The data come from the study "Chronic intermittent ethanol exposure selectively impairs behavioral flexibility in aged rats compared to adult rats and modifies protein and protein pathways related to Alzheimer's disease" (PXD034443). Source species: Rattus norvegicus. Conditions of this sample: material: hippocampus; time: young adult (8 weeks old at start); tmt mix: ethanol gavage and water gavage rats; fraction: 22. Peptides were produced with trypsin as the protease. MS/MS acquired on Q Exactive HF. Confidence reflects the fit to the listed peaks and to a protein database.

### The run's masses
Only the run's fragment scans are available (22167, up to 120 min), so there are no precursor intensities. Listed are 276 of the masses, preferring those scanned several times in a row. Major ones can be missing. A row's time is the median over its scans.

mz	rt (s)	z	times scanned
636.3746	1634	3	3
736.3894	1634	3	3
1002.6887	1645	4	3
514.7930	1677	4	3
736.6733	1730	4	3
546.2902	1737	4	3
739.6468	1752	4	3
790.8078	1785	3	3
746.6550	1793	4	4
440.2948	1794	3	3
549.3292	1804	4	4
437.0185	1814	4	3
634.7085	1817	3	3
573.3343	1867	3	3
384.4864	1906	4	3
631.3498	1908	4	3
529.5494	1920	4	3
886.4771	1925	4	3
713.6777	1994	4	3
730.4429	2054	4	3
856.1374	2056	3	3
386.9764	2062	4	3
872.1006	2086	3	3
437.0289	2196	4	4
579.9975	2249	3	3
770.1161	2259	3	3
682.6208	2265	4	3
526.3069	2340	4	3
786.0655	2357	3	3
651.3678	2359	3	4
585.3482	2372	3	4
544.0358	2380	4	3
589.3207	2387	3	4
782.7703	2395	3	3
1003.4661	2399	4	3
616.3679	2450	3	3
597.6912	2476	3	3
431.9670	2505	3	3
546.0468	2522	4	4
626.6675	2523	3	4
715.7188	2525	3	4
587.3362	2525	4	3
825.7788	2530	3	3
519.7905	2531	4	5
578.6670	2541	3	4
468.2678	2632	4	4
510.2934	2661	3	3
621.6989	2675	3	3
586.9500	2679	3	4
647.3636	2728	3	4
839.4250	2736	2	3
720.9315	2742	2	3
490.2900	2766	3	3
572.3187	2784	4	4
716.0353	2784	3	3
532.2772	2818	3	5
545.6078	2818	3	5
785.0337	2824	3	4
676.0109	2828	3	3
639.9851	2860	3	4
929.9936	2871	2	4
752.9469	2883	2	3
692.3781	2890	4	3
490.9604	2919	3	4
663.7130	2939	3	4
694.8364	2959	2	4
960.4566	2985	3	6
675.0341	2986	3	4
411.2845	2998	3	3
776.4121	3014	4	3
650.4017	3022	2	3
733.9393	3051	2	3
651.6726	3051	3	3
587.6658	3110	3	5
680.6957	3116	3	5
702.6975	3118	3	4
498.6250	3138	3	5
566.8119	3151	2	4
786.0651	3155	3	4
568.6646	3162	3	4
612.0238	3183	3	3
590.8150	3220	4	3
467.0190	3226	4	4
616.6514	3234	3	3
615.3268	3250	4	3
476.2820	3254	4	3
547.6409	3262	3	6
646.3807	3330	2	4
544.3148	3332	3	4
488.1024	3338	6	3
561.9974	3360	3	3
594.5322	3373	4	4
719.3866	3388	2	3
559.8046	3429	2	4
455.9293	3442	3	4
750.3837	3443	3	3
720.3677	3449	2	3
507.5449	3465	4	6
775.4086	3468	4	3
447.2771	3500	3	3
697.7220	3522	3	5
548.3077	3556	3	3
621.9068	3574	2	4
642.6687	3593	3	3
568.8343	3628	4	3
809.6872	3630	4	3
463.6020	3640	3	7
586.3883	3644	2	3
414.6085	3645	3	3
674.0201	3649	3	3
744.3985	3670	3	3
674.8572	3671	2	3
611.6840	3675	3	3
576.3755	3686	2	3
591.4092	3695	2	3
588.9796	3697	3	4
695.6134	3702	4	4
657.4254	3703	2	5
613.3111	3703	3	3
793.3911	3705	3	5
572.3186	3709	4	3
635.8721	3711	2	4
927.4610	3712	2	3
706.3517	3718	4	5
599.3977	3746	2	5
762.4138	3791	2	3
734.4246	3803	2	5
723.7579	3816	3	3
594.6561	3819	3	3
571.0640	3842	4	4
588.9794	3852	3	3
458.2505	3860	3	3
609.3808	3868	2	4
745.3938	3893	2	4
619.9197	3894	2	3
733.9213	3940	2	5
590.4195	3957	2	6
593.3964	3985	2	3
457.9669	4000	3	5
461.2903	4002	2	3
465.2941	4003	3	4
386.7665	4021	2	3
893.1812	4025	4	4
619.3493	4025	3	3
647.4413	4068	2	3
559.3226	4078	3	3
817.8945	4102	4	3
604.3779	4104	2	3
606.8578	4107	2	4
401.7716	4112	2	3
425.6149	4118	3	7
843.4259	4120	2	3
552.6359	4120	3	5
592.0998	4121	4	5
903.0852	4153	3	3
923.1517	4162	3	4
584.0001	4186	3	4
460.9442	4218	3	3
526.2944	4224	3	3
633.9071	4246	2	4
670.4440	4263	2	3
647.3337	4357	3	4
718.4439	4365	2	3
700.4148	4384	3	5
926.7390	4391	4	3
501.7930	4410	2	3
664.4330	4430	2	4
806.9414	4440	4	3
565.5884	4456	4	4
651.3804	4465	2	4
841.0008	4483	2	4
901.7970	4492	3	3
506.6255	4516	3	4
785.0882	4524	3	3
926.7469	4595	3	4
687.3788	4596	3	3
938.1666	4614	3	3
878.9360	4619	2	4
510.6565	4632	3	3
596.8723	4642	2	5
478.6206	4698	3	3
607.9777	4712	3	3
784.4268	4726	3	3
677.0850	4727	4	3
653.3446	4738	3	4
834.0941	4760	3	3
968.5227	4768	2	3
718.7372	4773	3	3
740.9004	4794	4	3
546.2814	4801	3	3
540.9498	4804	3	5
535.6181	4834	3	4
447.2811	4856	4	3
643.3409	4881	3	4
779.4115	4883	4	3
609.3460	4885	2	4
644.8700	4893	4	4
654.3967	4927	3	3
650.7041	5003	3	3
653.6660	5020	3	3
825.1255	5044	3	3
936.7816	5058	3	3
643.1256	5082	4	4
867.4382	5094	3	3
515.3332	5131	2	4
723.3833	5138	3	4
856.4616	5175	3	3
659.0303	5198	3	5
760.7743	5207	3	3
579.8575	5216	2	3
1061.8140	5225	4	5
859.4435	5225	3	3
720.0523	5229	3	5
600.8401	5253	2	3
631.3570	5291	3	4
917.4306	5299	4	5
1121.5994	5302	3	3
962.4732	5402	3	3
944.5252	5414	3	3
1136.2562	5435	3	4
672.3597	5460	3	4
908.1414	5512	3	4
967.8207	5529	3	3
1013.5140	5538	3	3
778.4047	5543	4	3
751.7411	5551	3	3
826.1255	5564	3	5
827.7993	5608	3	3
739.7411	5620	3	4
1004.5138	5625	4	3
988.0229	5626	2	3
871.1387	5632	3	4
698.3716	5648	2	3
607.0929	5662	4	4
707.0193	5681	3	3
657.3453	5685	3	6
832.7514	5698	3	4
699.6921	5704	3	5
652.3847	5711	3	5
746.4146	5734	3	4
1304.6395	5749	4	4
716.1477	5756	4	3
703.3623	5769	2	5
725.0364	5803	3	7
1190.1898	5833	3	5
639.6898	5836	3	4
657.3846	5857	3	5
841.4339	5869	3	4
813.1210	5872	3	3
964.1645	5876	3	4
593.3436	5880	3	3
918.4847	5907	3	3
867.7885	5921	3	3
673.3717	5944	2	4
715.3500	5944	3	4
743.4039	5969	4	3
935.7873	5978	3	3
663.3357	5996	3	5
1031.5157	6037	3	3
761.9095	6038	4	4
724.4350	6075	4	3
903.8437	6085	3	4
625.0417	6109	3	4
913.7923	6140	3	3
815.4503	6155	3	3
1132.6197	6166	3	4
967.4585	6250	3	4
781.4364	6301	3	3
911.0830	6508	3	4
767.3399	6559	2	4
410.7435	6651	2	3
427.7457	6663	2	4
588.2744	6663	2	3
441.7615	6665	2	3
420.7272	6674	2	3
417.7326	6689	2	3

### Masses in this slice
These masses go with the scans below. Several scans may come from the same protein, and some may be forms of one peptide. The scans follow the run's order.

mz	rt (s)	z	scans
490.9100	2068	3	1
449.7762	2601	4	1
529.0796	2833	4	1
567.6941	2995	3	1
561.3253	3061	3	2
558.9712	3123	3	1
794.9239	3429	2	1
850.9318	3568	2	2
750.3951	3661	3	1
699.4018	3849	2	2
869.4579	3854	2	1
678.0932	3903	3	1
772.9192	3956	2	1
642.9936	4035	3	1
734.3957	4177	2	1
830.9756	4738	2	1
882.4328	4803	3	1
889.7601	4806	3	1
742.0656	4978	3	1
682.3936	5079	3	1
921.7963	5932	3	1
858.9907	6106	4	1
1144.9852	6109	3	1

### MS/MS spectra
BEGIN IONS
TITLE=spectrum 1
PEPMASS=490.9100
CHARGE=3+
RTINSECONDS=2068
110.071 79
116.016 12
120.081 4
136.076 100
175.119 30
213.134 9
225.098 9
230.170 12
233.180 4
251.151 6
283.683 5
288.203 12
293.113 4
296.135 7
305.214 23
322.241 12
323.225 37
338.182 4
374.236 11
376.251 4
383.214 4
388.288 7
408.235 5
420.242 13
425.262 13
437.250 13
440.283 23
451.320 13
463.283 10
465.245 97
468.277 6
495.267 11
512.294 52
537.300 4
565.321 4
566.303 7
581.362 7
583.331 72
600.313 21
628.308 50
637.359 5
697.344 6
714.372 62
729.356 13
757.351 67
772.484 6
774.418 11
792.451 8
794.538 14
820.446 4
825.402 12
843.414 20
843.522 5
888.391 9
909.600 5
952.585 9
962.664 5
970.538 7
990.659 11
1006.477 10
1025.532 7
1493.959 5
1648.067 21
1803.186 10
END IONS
Ranking: {"(tmtpro)-C(cam)YEMASHLR": "very high, 99%"}
Labelled peaks:
  175.119 y1
  288.203 y2
  425.262 y3
  213.134 y3^2
  512.294 y4
  583.331 y5
  714.372 y6
  843.414 y7
  1006.477 y8
  465.245 b1
  628.308 b2
  757.351 b3
  888.391 b4
  408.235 y3-NH3
  495.267 y4-NH3
  565.321 y5-H2O
  566.303 y5-NH3
  697.344 y6-NH3
  825.402 y7-H2O
  437.250 a1
  600.313 a2
  729.356 a3
  225.098 internal SH
  251.151 internal HL
  293.113 internal YE
  296.135 internal ASH
  338.182 internal SHL
  110.071 imm H
  136.076 imm Y
  305.214 tag ion

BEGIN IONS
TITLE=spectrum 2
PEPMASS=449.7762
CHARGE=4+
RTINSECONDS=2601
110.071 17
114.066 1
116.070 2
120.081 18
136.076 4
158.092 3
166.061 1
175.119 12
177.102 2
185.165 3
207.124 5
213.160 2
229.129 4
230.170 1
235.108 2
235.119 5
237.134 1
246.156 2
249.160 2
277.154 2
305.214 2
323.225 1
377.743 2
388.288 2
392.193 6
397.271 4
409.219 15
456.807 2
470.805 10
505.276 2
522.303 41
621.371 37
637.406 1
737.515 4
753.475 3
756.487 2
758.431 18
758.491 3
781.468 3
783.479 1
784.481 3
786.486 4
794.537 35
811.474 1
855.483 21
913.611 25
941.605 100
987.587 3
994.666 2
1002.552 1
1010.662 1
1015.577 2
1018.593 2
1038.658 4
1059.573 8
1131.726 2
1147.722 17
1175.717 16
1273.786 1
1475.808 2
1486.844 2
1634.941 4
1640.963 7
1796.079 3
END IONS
Ranking: {"(tmtpro)-K(tmtpro)GFPHVIYAR": "very high, 99%"}
Labelled peaks:
  175.119 y1
  246.156 y2
  409.219 y3
  522.303 y4
  621.371 y5
  758.431 y6
  855.483 y7
  1002.552 y8
  1059.573 y9
  737.515 b1
  794.537 b2
  941.605 b3
  1038.658 b4
  1175.717 b5
  158.092 y1-NH3
  229.129 y2-NH3
  392.193 y3-NH3
  505.276 y4-NH3
  913.611 a3
  1010.662 a4
  1147.722 a5
  1796.079 prec
  185.165 internal VI-CO
  207.124 internal PH-CO
  213.160 internal VI
  235.108 internal YA
  235.119 internal PH
  237.134 internal HV
  249.160 internal IY-CO
  277.154 internal IY
  110.071 imm H
  120.081 imm F
  136.076 imm Y
  305.214 tag ion

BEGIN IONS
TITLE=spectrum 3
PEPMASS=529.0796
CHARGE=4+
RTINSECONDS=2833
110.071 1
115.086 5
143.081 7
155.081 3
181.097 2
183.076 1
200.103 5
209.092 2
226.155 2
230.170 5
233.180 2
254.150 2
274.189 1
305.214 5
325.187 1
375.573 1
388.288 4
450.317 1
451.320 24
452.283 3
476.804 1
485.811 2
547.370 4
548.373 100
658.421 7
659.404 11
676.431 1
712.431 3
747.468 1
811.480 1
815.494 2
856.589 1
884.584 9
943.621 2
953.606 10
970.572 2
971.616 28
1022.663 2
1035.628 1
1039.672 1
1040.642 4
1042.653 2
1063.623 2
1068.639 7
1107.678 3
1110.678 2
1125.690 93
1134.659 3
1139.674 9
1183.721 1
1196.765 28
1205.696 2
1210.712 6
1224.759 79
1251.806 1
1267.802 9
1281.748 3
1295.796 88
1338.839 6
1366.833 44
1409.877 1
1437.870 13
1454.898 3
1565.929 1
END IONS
Ranking: {"(tmtpro)-FK(tmtpro)SPGVAAAQPK(tmtpro)": "very high, 99%"}
Labelled peaks:
  451.320 y1
  548.373 y2
  676.431 y3
  747.468 y4
  452.283 b1
  884.584 b2
  971.616 b3
  1125.690 b5
  1224.759 b6
  1295.796 b7
  1366.833 b8
  1437.870 b9
  1565.929 b10
  658.421 y3-H2O
  659.404 y3-NH3
  953.606 b3-H2O
  1107.678 b5-H2O
  856.589 a2
  943.621 a3
  1196.765 a6
  1267.802 a7
  1338.839 a8
  1409.877 a9
  115.086 internal AA-CO
  143.081 internal AA
  155.081 internal PG
  200.103 internal AQ
  254.150 internal PGV
  325.187 internal PGVA
  305.214 tag ion

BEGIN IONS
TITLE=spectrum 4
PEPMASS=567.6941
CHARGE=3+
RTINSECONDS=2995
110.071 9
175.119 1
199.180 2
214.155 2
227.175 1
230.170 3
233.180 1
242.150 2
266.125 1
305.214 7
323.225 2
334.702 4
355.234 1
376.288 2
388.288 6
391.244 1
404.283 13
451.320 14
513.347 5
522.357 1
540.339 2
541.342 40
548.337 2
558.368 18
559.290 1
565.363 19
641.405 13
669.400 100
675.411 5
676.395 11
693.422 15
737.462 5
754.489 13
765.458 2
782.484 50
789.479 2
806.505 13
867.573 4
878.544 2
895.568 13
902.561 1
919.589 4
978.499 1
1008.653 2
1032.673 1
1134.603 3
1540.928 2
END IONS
Ranking: {"(tmtpro)-VHQLLLQNK(tmtpro)": "very high, 99%"}
Labelled peaks:
  451.320 y1
  565.363 y2
  693.422 y3
  806.505 y4
  919.589 y5
  1032.673 y6
  404.283 b1
  541.342 b2
  669.400 b3
  782.484 b4
  895.568 b5
  1008.653 b6
  548.337 y2-NH3
  675.411 y3-H2O
  676.395 y3-NH3
  789.479 y4-NH3
  902.561 y5-NH3
  765.458 b4-NH3
  878.544 b5-NH3
  376.288 a1
  513.347 a2
  641.405 a3
  754.489 a4
  867.573 a5
  199.180 internal LL-CO
  214.155 internal QL-CO
  227.175 internal LL
  242.150 internal QL
  266.125 internal HQ
  355.234 internal QLL
  110.071 imm H
  305.214 tag ion

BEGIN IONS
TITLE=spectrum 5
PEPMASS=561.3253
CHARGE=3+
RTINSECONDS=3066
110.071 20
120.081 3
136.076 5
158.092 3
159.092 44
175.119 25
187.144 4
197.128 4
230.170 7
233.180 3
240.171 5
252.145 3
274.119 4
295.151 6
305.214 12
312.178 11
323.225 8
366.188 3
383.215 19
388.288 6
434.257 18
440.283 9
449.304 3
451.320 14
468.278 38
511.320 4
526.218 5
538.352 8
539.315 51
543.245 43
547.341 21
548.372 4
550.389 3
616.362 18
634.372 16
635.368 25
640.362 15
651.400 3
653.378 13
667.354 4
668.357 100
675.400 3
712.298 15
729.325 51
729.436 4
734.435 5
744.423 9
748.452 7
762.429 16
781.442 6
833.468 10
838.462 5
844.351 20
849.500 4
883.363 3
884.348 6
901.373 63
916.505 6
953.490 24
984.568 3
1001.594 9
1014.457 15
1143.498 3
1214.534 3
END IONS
Ranking: {"(tmtpro)-ELSQAT(-h2o)IDSK(tmtpro)": "low, 60%", "(tmtpro)-ELSQATID(-h2o)SK(tmtpro)": "very low, 25%"}
Positional isomers that this scan does not fully resolve.
Labelled peaks for the first candidate:
  451.320 y1
  538.352 y2
  653.378 y3
  849.500 y5
  434.257 b1
  547.341 b2
  634.372 b3
  762.429 b4
  833.468 b5
  916.505 b6
  635.368 y3-H2O
  748.452 y4-H2O
  616.362 b3-H2O
  744.423 b4-H2O
  734.435 a4
  305.214 tag ion

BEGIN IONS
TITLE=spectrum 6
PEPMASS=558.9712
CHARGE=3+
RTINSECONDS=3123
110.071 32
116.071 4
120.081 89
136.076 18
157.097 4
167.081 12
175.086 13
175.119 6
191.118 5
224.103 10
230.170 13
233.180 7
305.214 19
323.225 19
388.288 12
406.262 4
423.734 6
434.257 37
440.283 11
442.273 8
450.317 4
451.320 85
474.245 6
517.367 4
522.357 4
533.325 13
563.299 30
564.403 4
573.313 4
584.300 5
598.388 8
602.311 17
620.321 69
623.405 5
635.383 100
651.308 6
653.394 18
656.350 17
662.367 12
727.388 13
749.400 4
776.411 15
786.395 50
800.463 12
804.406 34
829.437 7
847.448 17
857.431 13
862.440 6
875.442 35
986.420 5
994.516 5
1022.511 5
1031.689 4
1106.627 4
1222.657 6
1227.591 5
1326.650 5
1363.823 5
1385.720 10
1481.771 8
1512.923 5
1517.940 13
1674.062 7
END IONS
Ranking: {"(tmtpro)-EEGPSAFW(ox)K(tmtpro)": "high, 90%"}
Labelled peaks:
  451.320 y1
  653.394 y2
  800.463 y3
  434.257 b1
  563.299 b2
  620.321 b3
  804.406 b5
  875.442 b6
  1022.511 b7
  635.383 y2-H2O
  602.311 b3-H2O
  786.395 b5-H2O
  857.431 b6-H2O
  406.262 a1
  776.411 a5
  847.448 a6
  994.516 a7
  120.081 imm F
  305.214 tag ion

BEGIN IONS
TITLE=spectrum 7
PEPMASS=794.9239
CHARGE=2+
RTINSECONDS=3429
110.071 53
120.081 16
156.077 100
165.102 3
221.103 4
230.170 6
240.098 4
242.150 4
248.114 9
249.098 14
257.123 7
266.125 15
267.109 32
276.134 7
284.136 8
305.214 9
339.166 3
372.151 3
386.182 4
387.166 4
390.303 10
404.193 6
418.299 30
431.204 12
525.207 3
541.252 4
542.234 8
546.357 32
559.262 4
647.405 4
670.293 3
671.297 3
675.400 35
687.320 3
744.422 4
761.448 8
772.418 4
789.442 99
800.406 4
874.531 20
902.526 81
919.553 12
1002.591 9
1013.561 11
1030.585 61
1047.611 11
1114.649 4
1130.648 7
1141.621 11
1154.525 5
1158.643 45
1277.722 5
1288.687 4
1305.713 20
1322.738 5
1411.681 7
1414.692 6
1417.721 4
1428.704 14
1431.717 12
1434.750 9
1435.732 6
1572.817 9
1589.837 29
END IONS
Ranking: {"(tmtpro)-LQENLQQFQH": "very high, 99%"}
Labelled peaks:
  156.077 y1
  284.136 y2
  431.204 y3
  559.262 y4
  687.320 y5
  800.406 y6
  418.299 b1
  546.357 b2
  675.400 b3
  789.442 b4
  902.526 b5
  1030.585 b6
  1158.643 b7
  1305.713 b8
  266.125 y2-H2O
  267.109 y2-NH3
  541.252 y4-H2O
  542.234 y4-NH3
  670.293 y5-NH3
  1154.525 y9-NH3
  772.418 b4-NH3
  1013.561 b6-NH3
  1141.621 b7-NH3
  1288.687 b8-NH3
  390.303 a1
  647.405 a3
  761.448 a4
  874.531 a5
  1002.591 a6
  1130.648 a7
  1277.722 a8
  242.150 internal LQ
  257.123 internal QQ
  276.134 internal QF
  372.151 internal QEN
  404.193 internal QQF
  110.071 imm H
  120.081 imm F
  305.214 tag ion

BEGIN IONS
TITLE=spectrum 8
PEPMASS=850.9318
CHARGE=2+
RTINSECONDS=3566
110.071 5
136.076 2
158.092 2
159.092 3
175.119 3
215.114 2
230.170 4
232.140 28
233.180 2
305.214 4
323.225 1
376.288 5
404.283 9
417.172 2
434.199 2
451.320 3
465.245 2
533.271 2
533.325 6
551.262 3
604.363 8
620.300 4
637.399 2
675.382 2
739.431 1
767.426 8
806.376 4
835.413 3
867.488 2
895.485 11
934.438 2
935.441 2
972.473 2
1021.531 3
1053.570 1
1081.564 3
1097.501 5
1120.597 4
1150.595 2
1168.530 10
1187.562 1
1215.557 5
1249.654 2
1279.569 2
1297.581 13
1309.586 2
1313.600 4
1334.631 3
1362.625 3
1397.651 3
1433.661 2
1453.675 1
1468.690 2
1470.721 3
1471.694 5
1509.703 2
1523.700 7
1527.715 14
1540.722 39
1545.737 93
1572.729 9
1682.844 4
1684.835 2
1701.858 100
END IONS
Ranking: {"(tmtpro)-VEAYQWSVSDGR": "very high, 99%"}
Labelled peaks:
  175.119 y1
  232.140 y2
  434.199 y4
  533.271 y5
  620.300 y6
  806.376 y7
  934.438 y8
  1097.501 y9
  1168.530 y10
  1297.581 y11
  404.283 b1
  533.325 b2
  604.363 b3
  767.426 b4
  895.485 b5
  1081.564 b6
  158.092 y1-NH3
  215.114 y2-NH3
  417.172 y4-NH3
  1279.569 y11-H2O
  1150.595 b7-H2O
  1249.654 b8-H2O
  376.288 a1
  739.431 a4
  867.488 a5
  1053.570 a6
  136.076 imm Y
  159.092 imm W
  305.214 tag ion

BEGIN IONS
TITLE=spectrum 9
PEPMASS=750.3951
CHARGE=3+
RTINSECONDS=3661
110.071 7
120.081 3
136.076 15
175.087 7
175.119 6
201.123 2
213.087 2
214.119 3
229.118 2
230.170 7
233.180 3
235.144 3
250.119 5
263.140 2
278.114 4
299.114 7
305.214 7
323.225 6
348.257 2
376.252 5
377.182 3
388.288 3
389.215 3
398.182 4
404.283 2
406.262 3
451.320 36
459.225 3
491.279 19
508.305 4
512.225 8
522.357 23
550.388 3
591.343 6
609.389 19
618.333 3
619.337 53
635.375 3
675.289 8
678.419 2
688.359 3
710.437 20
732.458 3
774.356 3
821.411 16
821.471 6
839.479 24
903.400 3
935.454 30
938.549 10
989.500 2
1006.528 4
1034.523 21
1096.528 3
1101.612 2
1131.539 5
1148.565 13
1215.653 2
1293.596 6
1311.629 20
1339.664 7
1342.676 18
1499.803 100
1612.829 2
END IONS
Ranking: {"(tmtpro)-ADQW(ox)NVNYVETSAK(tmtpro)": "high, 90%"}
Labelled peaks:
  451.320 y1
  522.357 y2
  609.389 y3
  710.437 y4
  839.479 y5
  938.549 y6
  1101.612 y7
  1215.653 y8
  376.252 b1
  491.279 b2
  619.337 b3
  821.411 b4
  935.454 b5
  1034.523 b6
  1148.565 b7
  1311.629 b8
  821.471 y5-H2O
  1612.829 y11-H2O
  1131.539 b7-NH3
  348.257 a1
  591.343 a3
  1006.528 a6
  201.123 internal VE-CO
  214.119 internal NV
  229.118 internal VE
  235.144 internal YV-CO
  250.119 internal NY-CO
  263.140 internal YV
  278.114 internal NY
  377.182 internal VNY
  136.076 imm Y
  305.214 tag ion

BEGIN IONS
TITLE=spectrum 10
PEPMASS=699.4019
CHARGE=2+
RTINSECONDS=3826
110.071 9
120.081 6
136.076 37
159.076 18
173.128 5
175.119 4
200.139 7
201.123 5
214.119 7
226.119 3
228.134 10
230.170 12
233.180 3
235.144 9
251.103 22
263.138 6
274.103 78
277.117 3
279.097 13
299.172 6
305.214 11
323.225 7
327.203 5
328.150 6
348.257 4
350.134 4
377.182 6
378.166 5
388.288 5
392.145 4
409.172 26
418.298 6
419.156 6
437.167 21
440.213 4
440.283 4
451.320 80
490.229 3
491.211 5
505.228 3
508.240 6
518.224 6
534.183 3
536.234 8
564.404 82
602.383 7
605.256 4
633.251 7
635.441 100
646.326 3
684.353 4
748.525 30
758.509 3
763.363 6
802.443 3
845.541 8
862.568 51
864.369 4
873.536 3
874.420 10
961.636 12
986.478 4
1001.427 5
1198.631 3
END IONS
Ranking: {"SADYVNLALK(tmtpro)": "very high, 99%"}
Labelled peaks:
  451.320 y1
  564.404 y2
  635.441 y3
  748.525 y4
  862.568 y5
  961.636 y6
  159.076 b2
  274.103 b3
  437.167 b4
  536.234 b5
  763.363 b7
  845.541 y5-NH3
  419.156 b4-H2O
  518.224 b5-H2O
  633.251 b6-NH3
  409.172 a4
  508.240 a5
  200.139 internal NL-CO
  214.119 internal VN
  228.134 internal NL
  235.144 internal YV-CO
  251.103 internal DY-CO
  263.138 internal YV
  279.097 internal DY
  299.172 internal NLA
  327.203 internal VNL
  350.134 internal ADY
  377.182 internal YVN
  378.166 internal DYV
  136.076 imm Y
  305.214 tag ion

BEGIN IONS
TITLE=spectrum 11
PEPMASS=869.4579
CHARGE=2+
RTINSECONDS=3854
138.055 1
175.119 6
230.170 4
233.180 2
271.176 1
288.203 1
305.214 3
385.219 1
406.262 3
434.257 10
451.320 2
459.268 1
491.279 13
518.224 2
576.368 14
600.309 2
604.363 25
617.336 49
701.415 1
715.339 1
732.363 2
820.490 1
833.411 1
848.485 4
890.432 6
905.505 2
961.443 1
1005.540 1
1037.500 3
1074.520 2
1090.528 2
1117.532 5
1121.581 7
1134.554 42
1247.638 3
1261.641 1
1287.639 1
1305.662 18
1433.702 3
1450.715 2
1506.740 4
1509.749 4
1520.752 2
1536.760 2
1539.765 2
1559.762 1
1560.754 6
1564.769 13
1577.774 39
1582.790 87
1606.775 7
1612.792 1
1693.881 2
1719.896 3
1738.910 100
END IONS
Ranking: {"(tmtpro)-EGLPFGTDGTGNIR": "very high, 99%"}
Labelled peaks:
  175.119 y1
  288.203 y2
  459.268 y4
  617.336 y6
  732.363 y7
  833.411 y8
  890.432 y9
  1037.500 y10
  1134.554 y11
  1247.638 y12
  434.257 b1
  491.279 b2
  604.363 b3
  701.415 b4
  848.485 b5
  905.505 b6
  1121.581 b8
  1450.715 b12
  271.176 y2-NH3
  385.219 y3-NH3
  600.309 y6-NH3
  715.339 y7-NH3
  1117.532 y11-NH3
  1287.639 y13-NH3
  1261.641 b10-H2O
  406.262 a1
  576.368 a3
  820.490 a5
  518.224 internal PFGTD
  305.214 tag ion

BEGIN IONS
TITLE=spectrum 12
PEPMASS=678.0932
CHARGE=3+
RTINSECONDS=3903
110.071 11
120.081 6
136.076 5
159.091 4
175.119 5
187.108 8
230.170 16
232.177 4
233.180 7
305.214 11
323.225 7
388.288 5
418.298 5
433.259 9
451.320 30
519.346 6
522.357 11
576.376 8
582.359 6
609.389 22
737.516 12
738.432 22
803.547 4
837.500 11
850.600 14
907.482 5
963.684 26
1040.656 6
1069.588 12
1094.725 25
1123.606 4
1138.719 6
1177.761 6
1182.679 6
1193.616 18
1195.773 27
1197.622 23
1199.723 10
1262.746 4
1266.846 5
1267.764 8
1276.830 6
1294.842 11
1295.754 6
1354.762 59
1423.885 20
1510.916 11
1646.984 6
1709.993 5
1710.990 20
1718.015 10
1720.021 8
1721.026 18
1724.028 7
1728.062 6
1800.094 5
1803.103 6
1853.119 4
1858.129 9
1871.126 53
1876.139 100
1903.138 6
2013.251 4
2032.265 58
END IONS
Ranking: {"(tmtpro)-K(tmtpro)LLMTVESAK(tmtpro)": "very high, 99%"}
Labelled peaks:
  451.320 y1
  522.357 y2
  609.389 y3
  738.432 y4
  837.500 y5
  1069.588 y7
  1182.679 y8
  1295.754 y9
  737.516 b1
  850.600 b2
  963.684 b3
  1094.725 b4
  1195.773 b5
  1294.842 b6
  1423.885 b7
  1510.916 b8
  1177.761 b5-H2O
  1276.830 b6-H2O
  1266.846 a6
  2032.265 prec
  305.214 tag ion

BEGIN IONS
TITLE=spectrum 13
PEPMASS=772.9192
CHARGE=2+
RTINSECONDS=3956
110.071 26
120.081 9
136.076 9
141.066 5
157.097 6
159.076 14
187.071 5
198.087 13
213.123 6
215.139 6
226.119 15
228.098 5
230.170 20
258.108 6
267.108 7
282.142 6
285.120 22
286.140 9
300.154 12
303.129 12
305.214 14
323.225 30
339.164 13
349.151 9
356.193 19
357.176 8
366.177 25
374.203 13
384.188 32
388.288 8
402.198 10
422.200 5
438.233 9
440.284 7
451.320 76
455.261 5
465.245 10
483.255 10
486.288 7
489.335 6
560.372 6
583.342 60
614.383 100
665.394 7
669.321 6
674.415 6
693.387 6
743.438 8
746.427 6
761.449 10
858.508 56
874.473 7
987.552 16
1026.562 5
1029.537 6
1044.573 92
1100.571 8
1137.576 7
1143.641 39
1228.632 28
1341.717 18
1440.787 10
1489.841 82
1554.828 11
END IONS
Ranking: {"GTGSVVGELMYK(tmtpro)": "very high, 99%"}
Labelled peaks:
  451.320 y1
  614.383 y2
  858.508 y4
  987.552 y5
  1044.573 y6
  1143.641 y7
  159.076 b2
  303.129 b4
  402.198 b5
  1026.562 y6-H2O
  141.066 b2-H2O
  198.087 b3-H2O
  285.120 b4-H2O
  384.188 b5-H2O
  483.255 b6-H2O
  669.321 b8-H2O
  374.203 a5
  157.097 internal VG
  187.071 internal GE
  286.140 internal VGE
  300.154 internal GEL
  136.076 imm Y
  305.214 tag ion

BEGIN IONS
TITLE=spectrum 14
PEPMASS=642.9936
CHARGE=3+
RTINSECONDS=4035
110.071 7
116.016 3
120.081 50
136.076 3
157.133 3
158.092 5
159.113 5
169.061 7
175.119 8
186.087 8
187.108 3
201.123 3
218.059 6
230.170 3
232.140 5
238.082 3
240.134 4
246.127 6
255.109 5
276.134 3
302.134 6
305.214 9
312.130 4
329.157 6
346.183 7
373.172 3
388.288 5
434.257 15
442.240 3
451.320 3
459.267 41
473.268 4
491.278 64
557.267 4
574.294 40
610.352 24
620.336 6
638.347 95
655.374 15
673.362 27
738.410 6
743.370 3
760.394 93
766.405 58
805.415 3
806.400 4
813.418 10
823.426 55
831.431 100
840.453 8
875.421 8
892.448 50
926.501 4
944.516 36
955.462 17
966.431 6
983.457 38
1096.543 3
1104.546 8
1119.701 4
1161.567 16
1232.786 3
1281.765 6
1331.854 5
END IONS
Ranking: {"(tmtpro)-EGFQGC(cam)LASVDLNGR": "very high, 99%"}
Labelled peaks:
  175.119 y1
  232.140 y2
  346.183 y3
  459.267 y4
  574.294 y5
  673.362 y6
  760.394 y7
  831.431 y8
  944.516 y9
  1104.546 y10
  1161.567 y11
  434.257 b1
  491.278 b2
  638.347 b3
  766.405 b4
  823.426 b5
  983.457 b6
  1096.543 b7
  158.092 y1-NH3
  329.157 y3-NH3
  442.240 y4-NH3
  557.267 y5-NH3
  743.370 y7-NH3
  813.418 y8-H2O
  926.501 y9-H2O
  473.268 b2-H2O
  620.336 b3-H2O
  805.415 b5-H2O
  806.400 b5-NH3
  966.431 b6-NH3
  610.352 a3
  738.410 a4
  955.462 a6
  159.113 internal SV-CO
  186.087 internal QG
  187.108 internal SV
  218.059 internal GC(cam)
  276.134 internal FQ
  302.134 internal SVD
  373.172 internal ASVD
  120.081 imm F
  305.214 tag ion

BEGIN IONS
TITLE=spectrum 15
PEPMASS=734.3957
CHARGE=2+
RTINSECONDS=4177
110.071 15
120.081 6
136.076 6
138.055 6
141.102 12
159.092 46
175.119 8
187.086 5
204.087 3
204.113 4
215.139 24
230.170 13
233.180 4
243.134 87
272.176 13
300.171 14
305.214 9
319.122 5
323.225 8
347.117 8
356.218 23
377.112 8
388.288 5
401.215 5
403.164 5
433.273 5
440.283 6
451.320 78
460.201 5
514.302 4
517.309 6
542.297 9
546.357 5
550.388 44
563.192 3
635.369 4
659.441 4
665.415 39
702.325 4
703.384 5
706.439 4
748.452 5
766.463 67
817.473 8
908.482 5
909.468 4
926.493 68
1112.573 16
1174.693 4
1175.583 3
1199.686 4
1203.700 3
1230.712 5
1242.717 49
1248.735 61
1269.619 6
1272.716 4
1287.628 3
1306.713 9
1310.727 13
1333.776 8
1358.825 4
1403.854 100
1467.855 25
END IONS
Ranking: {"LELWC(cam)TDVK(tmtpro)": "very high, 99%"}
Labelled peaks:
  451.320 y1
  550.388 y2
  665.415 y3
  766.463 y4
  926.493 y5
  1112.573 y6
  243.134 b2
  356.218 b3
  542.297 b4
  702.325 b5
  748.452 y4-H2O
  908.482 y5-H2O
  909.468 y5-NH3
  215.139 a2
  514.302 a4
  272.176 internal LW-CO
  300.171 internal LW
  319.122 internal WC(cam)-CO
  347.117 internal WC(cam)
  377.112 internal C(cam)TD
  460.201 internal LWC(cam)
  563.192 internal WC(cam)TD
  159.092 imm W
  305.214 tag ion

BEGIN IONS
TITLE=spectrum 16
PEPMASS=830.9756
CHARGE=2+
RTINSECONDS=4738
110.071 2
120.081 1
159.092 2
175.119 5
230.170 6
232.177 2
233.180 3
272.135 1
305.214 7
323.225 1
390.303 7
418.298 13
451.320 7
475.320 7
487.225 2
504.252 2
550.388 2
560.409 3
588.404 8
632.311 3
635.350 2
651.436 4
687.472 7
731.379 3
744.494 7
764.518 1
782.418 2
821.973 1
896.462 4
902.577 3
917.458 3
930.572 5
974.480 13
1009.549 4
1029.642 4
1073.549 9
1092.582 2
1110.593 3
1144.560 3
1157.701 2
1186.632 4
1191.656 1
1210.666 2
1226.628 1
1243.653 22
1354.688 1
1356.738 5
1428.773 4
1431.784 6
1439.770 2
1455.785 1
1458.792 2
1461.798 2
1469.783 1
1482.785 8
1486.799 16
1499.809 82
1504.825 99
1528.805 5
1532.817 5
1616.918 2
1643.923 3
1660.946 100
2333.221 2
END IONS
Ranking: {"(tmtpro)-LGLVGWVQNTNR": "very high, 99%"}
Labelled peaks:
  175.119 y1
  504.252 y4
  632.311 y5
  731.379 y6
  917.458 y7
  974.480 y8
  1073.549 y9
  1186.632 y10
  1243.653 y11
  418.298 b1
  475.320 b2
  588.404 b3
  687.472 b4
  744.494 b5
  930.572 b6
  1029.642 b7
  1157.701 b8
  272.135 y2-NH3
  487.225 y4-NH3
  1226.628 y11-NH3
  390.303 a1
  560.409 a3
  902.577 a6
  821.973 prec-H2O^2
  1660.946 prec
  159.092 imm W
  305.214 tag ion

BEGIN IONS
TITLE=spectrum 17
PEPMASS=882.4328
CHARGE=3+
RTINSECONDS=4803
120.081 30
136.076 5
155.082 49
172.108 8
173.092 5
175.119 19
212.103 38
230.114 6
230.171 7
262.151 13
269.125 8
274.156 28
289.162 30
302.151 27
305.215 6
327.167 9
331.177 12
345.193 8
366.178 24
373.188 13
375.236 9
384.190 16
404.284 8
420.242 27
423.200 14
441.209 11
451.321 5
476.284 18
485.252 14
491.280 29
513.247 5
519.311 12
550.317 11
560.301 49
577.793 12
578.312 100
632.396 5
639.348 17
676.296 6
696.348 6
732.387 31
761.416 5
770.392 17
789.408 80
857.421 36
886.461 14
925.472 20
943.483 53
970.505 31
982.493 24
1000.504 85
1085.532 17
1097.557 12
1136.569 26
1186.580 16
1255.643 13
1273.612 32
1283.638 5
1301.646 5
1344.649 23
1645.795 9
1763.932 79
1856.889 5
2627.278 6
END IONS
Ranking: {"(tmtpro)-DASPGGPGGPGFASTDISMYTLSR": "very high, 99%"}
Labelled peaks:
  175.119 y1
  262.151 y2
  375.236 y3
  476.284 y4
  639.348 y5
  770.392 y6
  857.421 y7
  970.505 y8
  1085.532 y9
  1186.580 y10
  1273.612 y11
  1344.649 y12
  1645.795 y15
  1856.889 y18
  420.242 b1
  491.280 b2
  578.312 b3
  732.387 b5
  789.408 b6
  886.461 b7
  943.483 b8
  1000.504 b9
  1097.557 b10
  1301.646 b12
  560.301 b3-H2O
  925.472 b8-H2O
  982.493 b9-H2O
  1136.569 b11-H2O
  1283.638 b12-H2O
  550.317 a3
  761.416 a6
  155.082 internal PG
  212.103 internal PGG
  269.125 internal GGPG
  302.151 internal PGF
  366.178 internal PGGPG
  373.188 internal PGFA
  423.200 internal PGGPGG
  513.247 internal PGGPGF
  120.081 imm F
  136.076 imm Y
  305.215 tag ion

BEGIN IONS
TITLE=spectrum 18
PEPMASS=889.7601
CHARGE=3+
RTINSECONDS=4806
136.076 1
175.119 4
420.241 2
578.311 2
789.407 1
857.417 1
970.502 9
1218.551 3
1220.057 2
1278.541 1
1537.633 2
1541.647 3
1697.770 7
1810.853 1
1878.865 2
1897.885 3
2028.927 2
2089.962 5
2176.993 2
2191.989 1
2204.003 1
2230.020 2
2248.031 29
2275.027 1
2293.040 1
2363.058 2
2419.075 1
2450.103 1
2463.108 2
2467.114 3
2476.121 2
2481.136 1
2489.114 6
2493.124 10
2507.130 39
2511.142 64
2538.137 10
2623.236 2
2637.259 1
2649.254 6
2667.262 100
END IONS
Ranking: {"(tmtpro)-DASPGGPGGPGFASTDISMYTLSR plus a sodium ion in place of a proton (+21.982 Da), site not determined": "low, 40%"}
Labelled peaks:
  175.119 y1
  857.417 y7
  970.502 y8
  1878.865 y18
  2089.962 y21
  2176.993 y22
  2248.031 y23
  420.241 b1
  578.311 b3
  789.407 b6
  1697.770 b16
  1810.853 b17
  1897.885 b18
  2028.927 b19
  2191.989 b20
  2293.040 b21
  2230.020 y23-H2O
  2275.027 b21-H2O
  2667.262 prec
  136.076 imm Y

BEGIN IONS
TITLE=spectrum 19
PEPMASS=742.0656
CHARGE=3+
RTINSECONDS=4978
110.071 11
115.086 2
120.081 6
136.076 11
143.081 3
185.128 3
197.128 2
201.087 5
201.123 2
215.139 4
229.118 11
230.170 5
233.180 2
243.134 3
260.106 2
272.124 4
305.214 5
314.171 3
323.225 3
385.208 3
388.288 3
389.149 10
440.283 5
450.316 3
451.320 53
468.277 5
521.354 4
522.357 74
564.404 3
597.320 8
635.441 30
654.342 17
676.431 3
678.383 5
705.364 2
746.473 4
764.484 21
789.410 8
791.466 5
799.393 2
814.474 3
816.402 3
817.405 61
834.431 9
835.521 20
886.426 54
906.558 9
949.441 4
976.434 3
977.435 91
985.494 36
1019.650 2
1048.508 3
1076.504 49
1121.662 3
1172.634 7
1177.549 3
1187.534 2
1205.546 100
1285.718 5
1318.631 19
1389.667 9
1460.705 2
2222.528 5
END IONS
Ranking: {"(tmtpro)-YEGYC(cam)VELAAEIAK(tmtpro)": "very high, 99%"}
Labelled peaks:
  451.320 y1
  522.357 y2
  635.441 y3
  764.484 y4
  835.521 y5
  906.558 y6
  1019.650 y7
  468.277 b1
  597.320 b2
  654.342 b3
  817.405 b4
  977.435 b5
  1076.504 b6
  1205.546 b7
  1318.631 b8
  1389.667 b9
  1460.705 b10
  746.473 y4-H2O
  799.393 b4-H2O
  1187.534 b7-H2O
  440.283 a1
  789.410 a4
  949.441 a5
  1048.508 a6
  1177.549 a7
  115.086 internal AA-CO
  143.081 internal AA
  185.128 internal LA
  201.087 internal AE
  201.123 internal VE-CO
  215.139 internal EL-CO
  229.118 internal VE
  243.134 internal EL
  260.106 internal C(cam)V
  272.124 internal AAE
  314.171 internal ELA
  385.208 internal ELAA
  389.149 internal C(cam)VE
  136.076 imm Y
  305.214 tag ion

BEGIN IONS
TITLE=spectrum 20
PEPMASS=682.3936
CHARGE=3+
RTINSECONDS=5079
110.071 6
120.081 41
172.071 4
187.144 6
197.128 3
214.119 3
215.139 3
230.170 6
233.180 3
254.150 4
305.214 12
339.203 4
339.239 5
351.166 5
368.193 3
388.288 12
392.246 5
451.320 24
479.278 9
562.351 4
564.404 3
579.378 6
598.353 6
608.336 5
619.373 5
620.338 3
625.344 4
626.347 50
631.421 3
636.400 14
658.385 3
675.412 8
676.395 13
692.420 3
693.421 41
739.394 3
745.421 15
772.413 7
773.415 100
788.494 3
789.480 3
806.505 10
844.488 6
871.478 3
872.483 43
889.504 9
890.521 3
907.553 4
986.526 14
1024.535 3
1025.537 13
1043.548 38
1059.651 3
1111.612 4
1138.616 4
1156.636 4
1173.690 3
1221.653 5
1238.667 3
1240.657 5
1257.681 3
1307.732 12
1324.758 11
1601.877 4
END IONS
Ranking: {"(tmtpro)-SSFFVNGLT(-h2o)LGGQK(tmtpro)": "moderate, 65%"}
Labelled peaks:
  451.320 y1
  579.378 y2
  636.400 y3
  693.421 y4
  806.505 y5
  1059.651 y8
  1173.690 y9
  392.246 b1
  479.278 b2
  626.347 b3
  773.415 b4
  872.483 b5
  986.526 b6
  1043.548 b7
  1156.636 b8
  562.351 y2-NH3
  619.373 y3-NH3
  675.412 y4-H2O
  789.480 y5-NH3
  608.336 b3-H2O
  1025.537 b7-H2O
  1138.616 b8-H2O
  1221.653 b9-H2O
  598.353 a3
  745.421 a4
  844.488 a5
  676.395 prec-H2O^3
  172.071 internal NG
  197.128 internal LT(-h2o)
  214.119 internal VN
  254.150 internal GLT(-h2o)
  368.193 internal NGLT(-h2o)
  120.081 imm F
  305.214 tag ion

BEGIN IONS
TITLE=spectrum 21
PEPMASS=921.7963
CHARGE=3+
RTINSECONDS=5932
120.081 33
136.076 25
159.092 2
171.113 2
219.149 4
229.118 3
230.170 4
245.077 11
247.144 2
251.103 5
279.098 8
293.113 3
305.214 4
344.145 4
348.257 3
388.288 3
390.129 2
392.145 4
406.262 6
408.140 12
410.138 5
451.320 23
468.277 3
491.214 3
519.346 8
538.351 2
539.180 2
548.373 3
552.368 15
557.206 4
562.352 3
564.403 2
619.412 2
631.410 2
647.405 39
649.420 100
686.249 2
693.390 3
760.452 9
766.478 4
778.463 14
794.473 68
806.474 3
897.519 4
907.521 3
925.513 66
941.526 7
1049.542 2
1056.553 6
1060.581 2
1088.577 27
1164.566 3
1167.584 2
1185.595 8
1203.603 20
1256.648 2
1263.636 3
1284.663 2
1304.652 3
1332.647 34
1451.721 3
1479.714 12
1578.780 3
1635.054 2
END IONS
Ranking: {"(tmtpro)-TLQFMYDEFVEDYEPTK(tmtpro)": "very high, 99%"}
Labelled peaks:
  451.320 y1
  552.368 y2
  649.420 y3
  778.463 y4
  941.526 y5
  1056.553 y6
  1185.595 y7
  1284.663 y8
  406.262 b1
  519.346 b2
  647.405 b3
  794.473 b4
  925.513 b5
  1088.577 b6
  1203.603 b7
  1332.647 b8
  1479.714 b9
  1578.780 b10
  631.410 y3-H2O
  760.452 y4-H2O
  1167.584 y7-H2O
  619.412 a3
  766.478 a4
  897.519 a5
  1060.581 a6
  1304.652 a8
  1451.721 a9
  219.149 internal FV-CO
  229.118 internal VE
  245.077 internal DE
  247.144 internal FV
  251.103 internal YD-CO
  279.098 internal YD
  293.113 internal YE
  344.145 internal VED
  390.129 internal YDE-H2O
  392.145 internal DEF
  408.140 internal YDE
  410.138 internal MYD
  491.214 internal DEFV
  539.180 internal MYDE
  557.206 internal FMYD
  120.081 imm F
  136.076 imm Y
  305.214 tag ion

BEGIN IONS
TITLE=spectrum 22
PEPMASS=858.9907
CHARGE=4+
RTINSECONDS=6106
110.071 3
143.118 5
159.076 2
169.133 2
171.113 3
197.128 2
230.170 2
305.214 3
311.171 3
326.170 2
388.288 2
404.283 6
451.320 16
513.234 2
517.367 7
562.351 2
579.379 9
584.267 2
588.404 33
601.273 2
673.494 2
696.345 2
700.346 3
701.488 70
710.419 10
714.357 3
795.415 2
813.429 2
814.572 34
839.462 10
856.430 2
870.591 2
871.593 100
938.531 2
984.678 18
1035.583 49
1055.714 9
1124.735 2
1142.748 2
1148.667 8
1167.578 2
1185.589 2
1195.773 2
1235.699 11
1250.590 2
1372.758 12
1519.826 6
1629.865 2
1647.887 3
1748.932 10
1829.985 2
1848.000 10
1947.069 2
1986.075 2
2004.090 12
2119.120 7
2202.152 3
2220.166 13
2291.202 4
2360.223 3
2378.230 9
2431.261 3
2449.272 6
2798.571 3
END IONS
Ranking: {"(tmtpro)-VIALIGIASATDGVVTQFHSLPVEMQK(tmtpro)": "very high, 99%"}
Labelled peaks:
  451.320 y1
  579.379 y2
  710.419 y3
  839.462 y4
  938.531 y5
  1035.583 y6
  1148.667 y7
  1235.699 y8
  1372.758 y9
  1519.826 y10
  1647.887 y11
  1748.932 y12
  1848.000 y13
  1947.069 y14
  2004.090 y15
  2119.120 y16
  2220.166 y17
  2291.202 y18
  2378.230 y19
  2449.272 y20
  404.283 b1
  517.367 b2
  588.404 b3
  701.488 b4
  814.572 b5
  871.593 b6
  984.678 b7
  1055.714 b8
  1142.748 b9
  562.351 y2-NH3
  1629.865 y11-H2O
  1829.985 y13-H2O
  1986.075 y15-H2O
  2202.152 y17-H2O
  2360.223 y19-H2O
  2431.261 y20-H2O
  1124.735 b9-H2O
  1195.773 b10-H2O
  673.494 a4
  143.118 internal IG-CO
  159.076 internal AS
  169.133 internal PV-CO
  171.113 internal IG
  197.128 internal PV
  326.170 internal PVE
  110.071 imm H
  305.214 tag ion

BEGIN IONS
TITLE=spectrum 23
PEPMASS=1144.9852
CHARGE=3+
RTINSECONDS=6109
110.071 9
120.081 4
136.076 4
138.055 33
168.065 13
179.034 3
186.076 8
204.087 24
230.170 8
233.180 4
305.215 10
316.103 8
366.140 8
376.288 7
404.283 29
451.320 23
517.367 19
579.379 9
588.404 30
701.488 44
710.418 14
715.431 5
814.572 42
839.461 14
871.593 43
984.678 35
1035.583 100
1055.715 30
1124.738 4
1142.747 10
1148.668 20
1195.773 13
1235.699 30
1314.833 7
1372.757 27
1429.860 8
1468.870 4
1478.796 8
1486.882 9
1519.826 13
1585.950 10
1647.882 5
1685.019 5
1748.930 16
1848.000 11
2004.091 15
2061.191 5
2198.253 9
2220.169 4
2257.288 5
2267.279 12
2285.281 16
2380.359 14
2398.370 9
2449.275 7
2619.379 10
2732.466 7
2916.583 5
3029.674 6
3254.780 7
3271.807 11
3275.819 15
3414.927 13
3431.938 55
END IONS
The same neutral mass as scan 22, at another charge and at about the same time. Shared peaks include that scan's y9, y10, y11, y12, y13, y15, y17 and y20.
Ranking: {"(tmtpro)-VIALIGIASATDGVVTQFHSLPVEMQK(tmtpro)": "very high, 99%"}
Labelled peaks:
  451.320 y1
  579.379 y2
  710.418 y3
  839.461 y4
  1035.583 y6
  1148.668 y7
  1235.699 y8
  1372.757 y9
  1519.826 y10
  1647.882 y11
  1748.930 y12
  1848.000 y13
  2004.091 y15
  2220.169 y17
  2449.275 y20
  2619.379 y22
  2732.466 y23
  2916.583 y25
  3029.674 y26
  404.283 b1
  517.367 b2
  588.404 b3
  701.488 b4
  814.572 b5
  871.593 b6
  984.678 b7
  1055.715 b8
  1142.747 b9
  1314.833 b11
  1429.860 b12
  1486.882 b13
  1585.950 b14
  1685.019 b15
  2061.191 b18
  2198.253 b19
  2285.281 b20
  2398.370 b21
  1124.738 b9-H2O
  1195.773 b10-H2O
  1468.870 b13-H2O
  2267.279 b20-H2O
  2380.359 b21-H2O
  376.288 a1
  2257.288 a20
  110.071 imm H
  120.081 imm F
  305.215 tag ion

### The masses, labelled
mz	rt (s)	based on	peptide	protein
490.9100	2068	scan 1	(tmtpro)-C(cam)YEMASHLR	Pfn1
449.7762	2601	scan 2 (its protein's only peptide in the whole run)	(tmtpro)-K(tmtpro)GFPHVIYAR	Smad4 (rests on one peptide)
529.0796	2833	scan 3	(tmtpro)-FK(tmtpro)SPGVAAAQPK(tmtpro)	Slc25a12
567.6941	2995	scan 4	(tmtpro)-VHQLLLQNK(tmtpro)	Nos1ap
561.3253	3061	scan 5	(tmtpro)-ELSQAT(-h2o)IDSK(tmtpro) (uncertain)	Plaa, if the peptide is right
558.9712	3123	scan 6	(tmtpro)-EEGPSAFW(ox)K(tmtpro)	Slc25a12
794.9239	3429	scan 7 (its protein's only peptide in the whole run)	(tmtpro)-LQENLQQFQH	Stx12 (rests on one peptide)
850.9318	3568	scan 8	(tmtpro)-VEAYQWSVSDGR	Plaa
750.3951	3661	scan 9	(tmtpro)-ADQW(ox)NVNYVETSAK(tmtpro)	Rala
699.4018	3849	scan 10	SADYVNLALK(tmtpro)	Nrxn1 (or a close relative)
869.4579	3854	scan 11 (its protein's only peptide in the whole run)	(tmtpro)-EGLPFGTDGTGNIR	Adgra1 (rests on one peptide)
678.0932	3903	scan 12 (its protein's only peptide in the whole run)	(tmtpro)-K(tmtpro)LLMTVESAK(tmtpro)	Setd3 (rests on one peptide)
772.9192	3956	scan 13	GTGSVVGELMYK(tmtpro)	Slc25a12
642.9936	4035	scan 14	(tmtpro)-EGFQGC(cam)LASVDLNGR	Nrxn1
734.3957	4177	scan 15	LELWC(cam)TDVK(tmtpro)	Psmd13
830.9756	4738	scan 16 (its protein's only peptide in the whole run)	(tmtpro)-LGLVGWVQNTNR	Acyp1 (rests on one peptide)
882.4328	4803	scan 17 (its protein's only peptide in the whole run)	(tmtpro)-DASPGGPGGPGFASTDISMYTLSR	Cacng8 (rests on one peptide)
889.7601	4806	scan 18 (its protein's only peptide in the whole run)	(tmtpro)-DASPGGPGGPGFASTDISMYTLSR with a sodium ion in place of a proton (+21.982 Da); the site is not settled (only a guess)	Cacng8, if the peptide is right (rests on one peptide)
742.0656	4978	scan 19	(tmtpro)-YEGYC(cam)VELAAEIAK(tmtpro)	Gria1
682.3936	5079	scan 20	(tmtpro)-SSFFVNGLT(-h2o)LGGQK(tmtpro) (uncertain)	Pfn1, if the peptide is right
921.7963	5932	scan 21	(tmtpro)-TLQFMYDEFVEDYEPTK(tmtpro)	Rala (or a close relative)
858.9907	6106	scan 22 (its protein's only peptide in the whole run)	(tmtpro)-VIALIGIASATDGVVTQFHSLPVEMQK(tmtpro)	Abhd10 (rests on one peptide)
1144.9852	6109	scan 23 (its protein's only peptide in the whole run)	(tmtpro)-VIALIGIASATDGVVTQFHSLPVEMQK(tmtpro)	Abhd10 (rests on one peptide)

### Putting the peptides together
- Scans 3, 6 and 13: 3 peptides of Electrogenic aspartate/glutamate antiporter SLC25A12, mitochondrial (Slc25a12, F1LX07). These scans cover residues 358-369, 569-577 and 659-670 of its 676 residues.
- Scans 9 and 21: 2 peptides of Ras-related protein Ral-A (Rala, P63322). These scans cover residues 31-47 and 146-159 of its 206 residues. 1 of the peptides could also come from a close relative.
- Scans 10 and 14: 2 peptides of Neurexin-1 (Nrxn1, Q63372). These scans cover residues 343-352 and 1070-1084 of its 1530 residues. 1 of the peptides could also come from a close relative.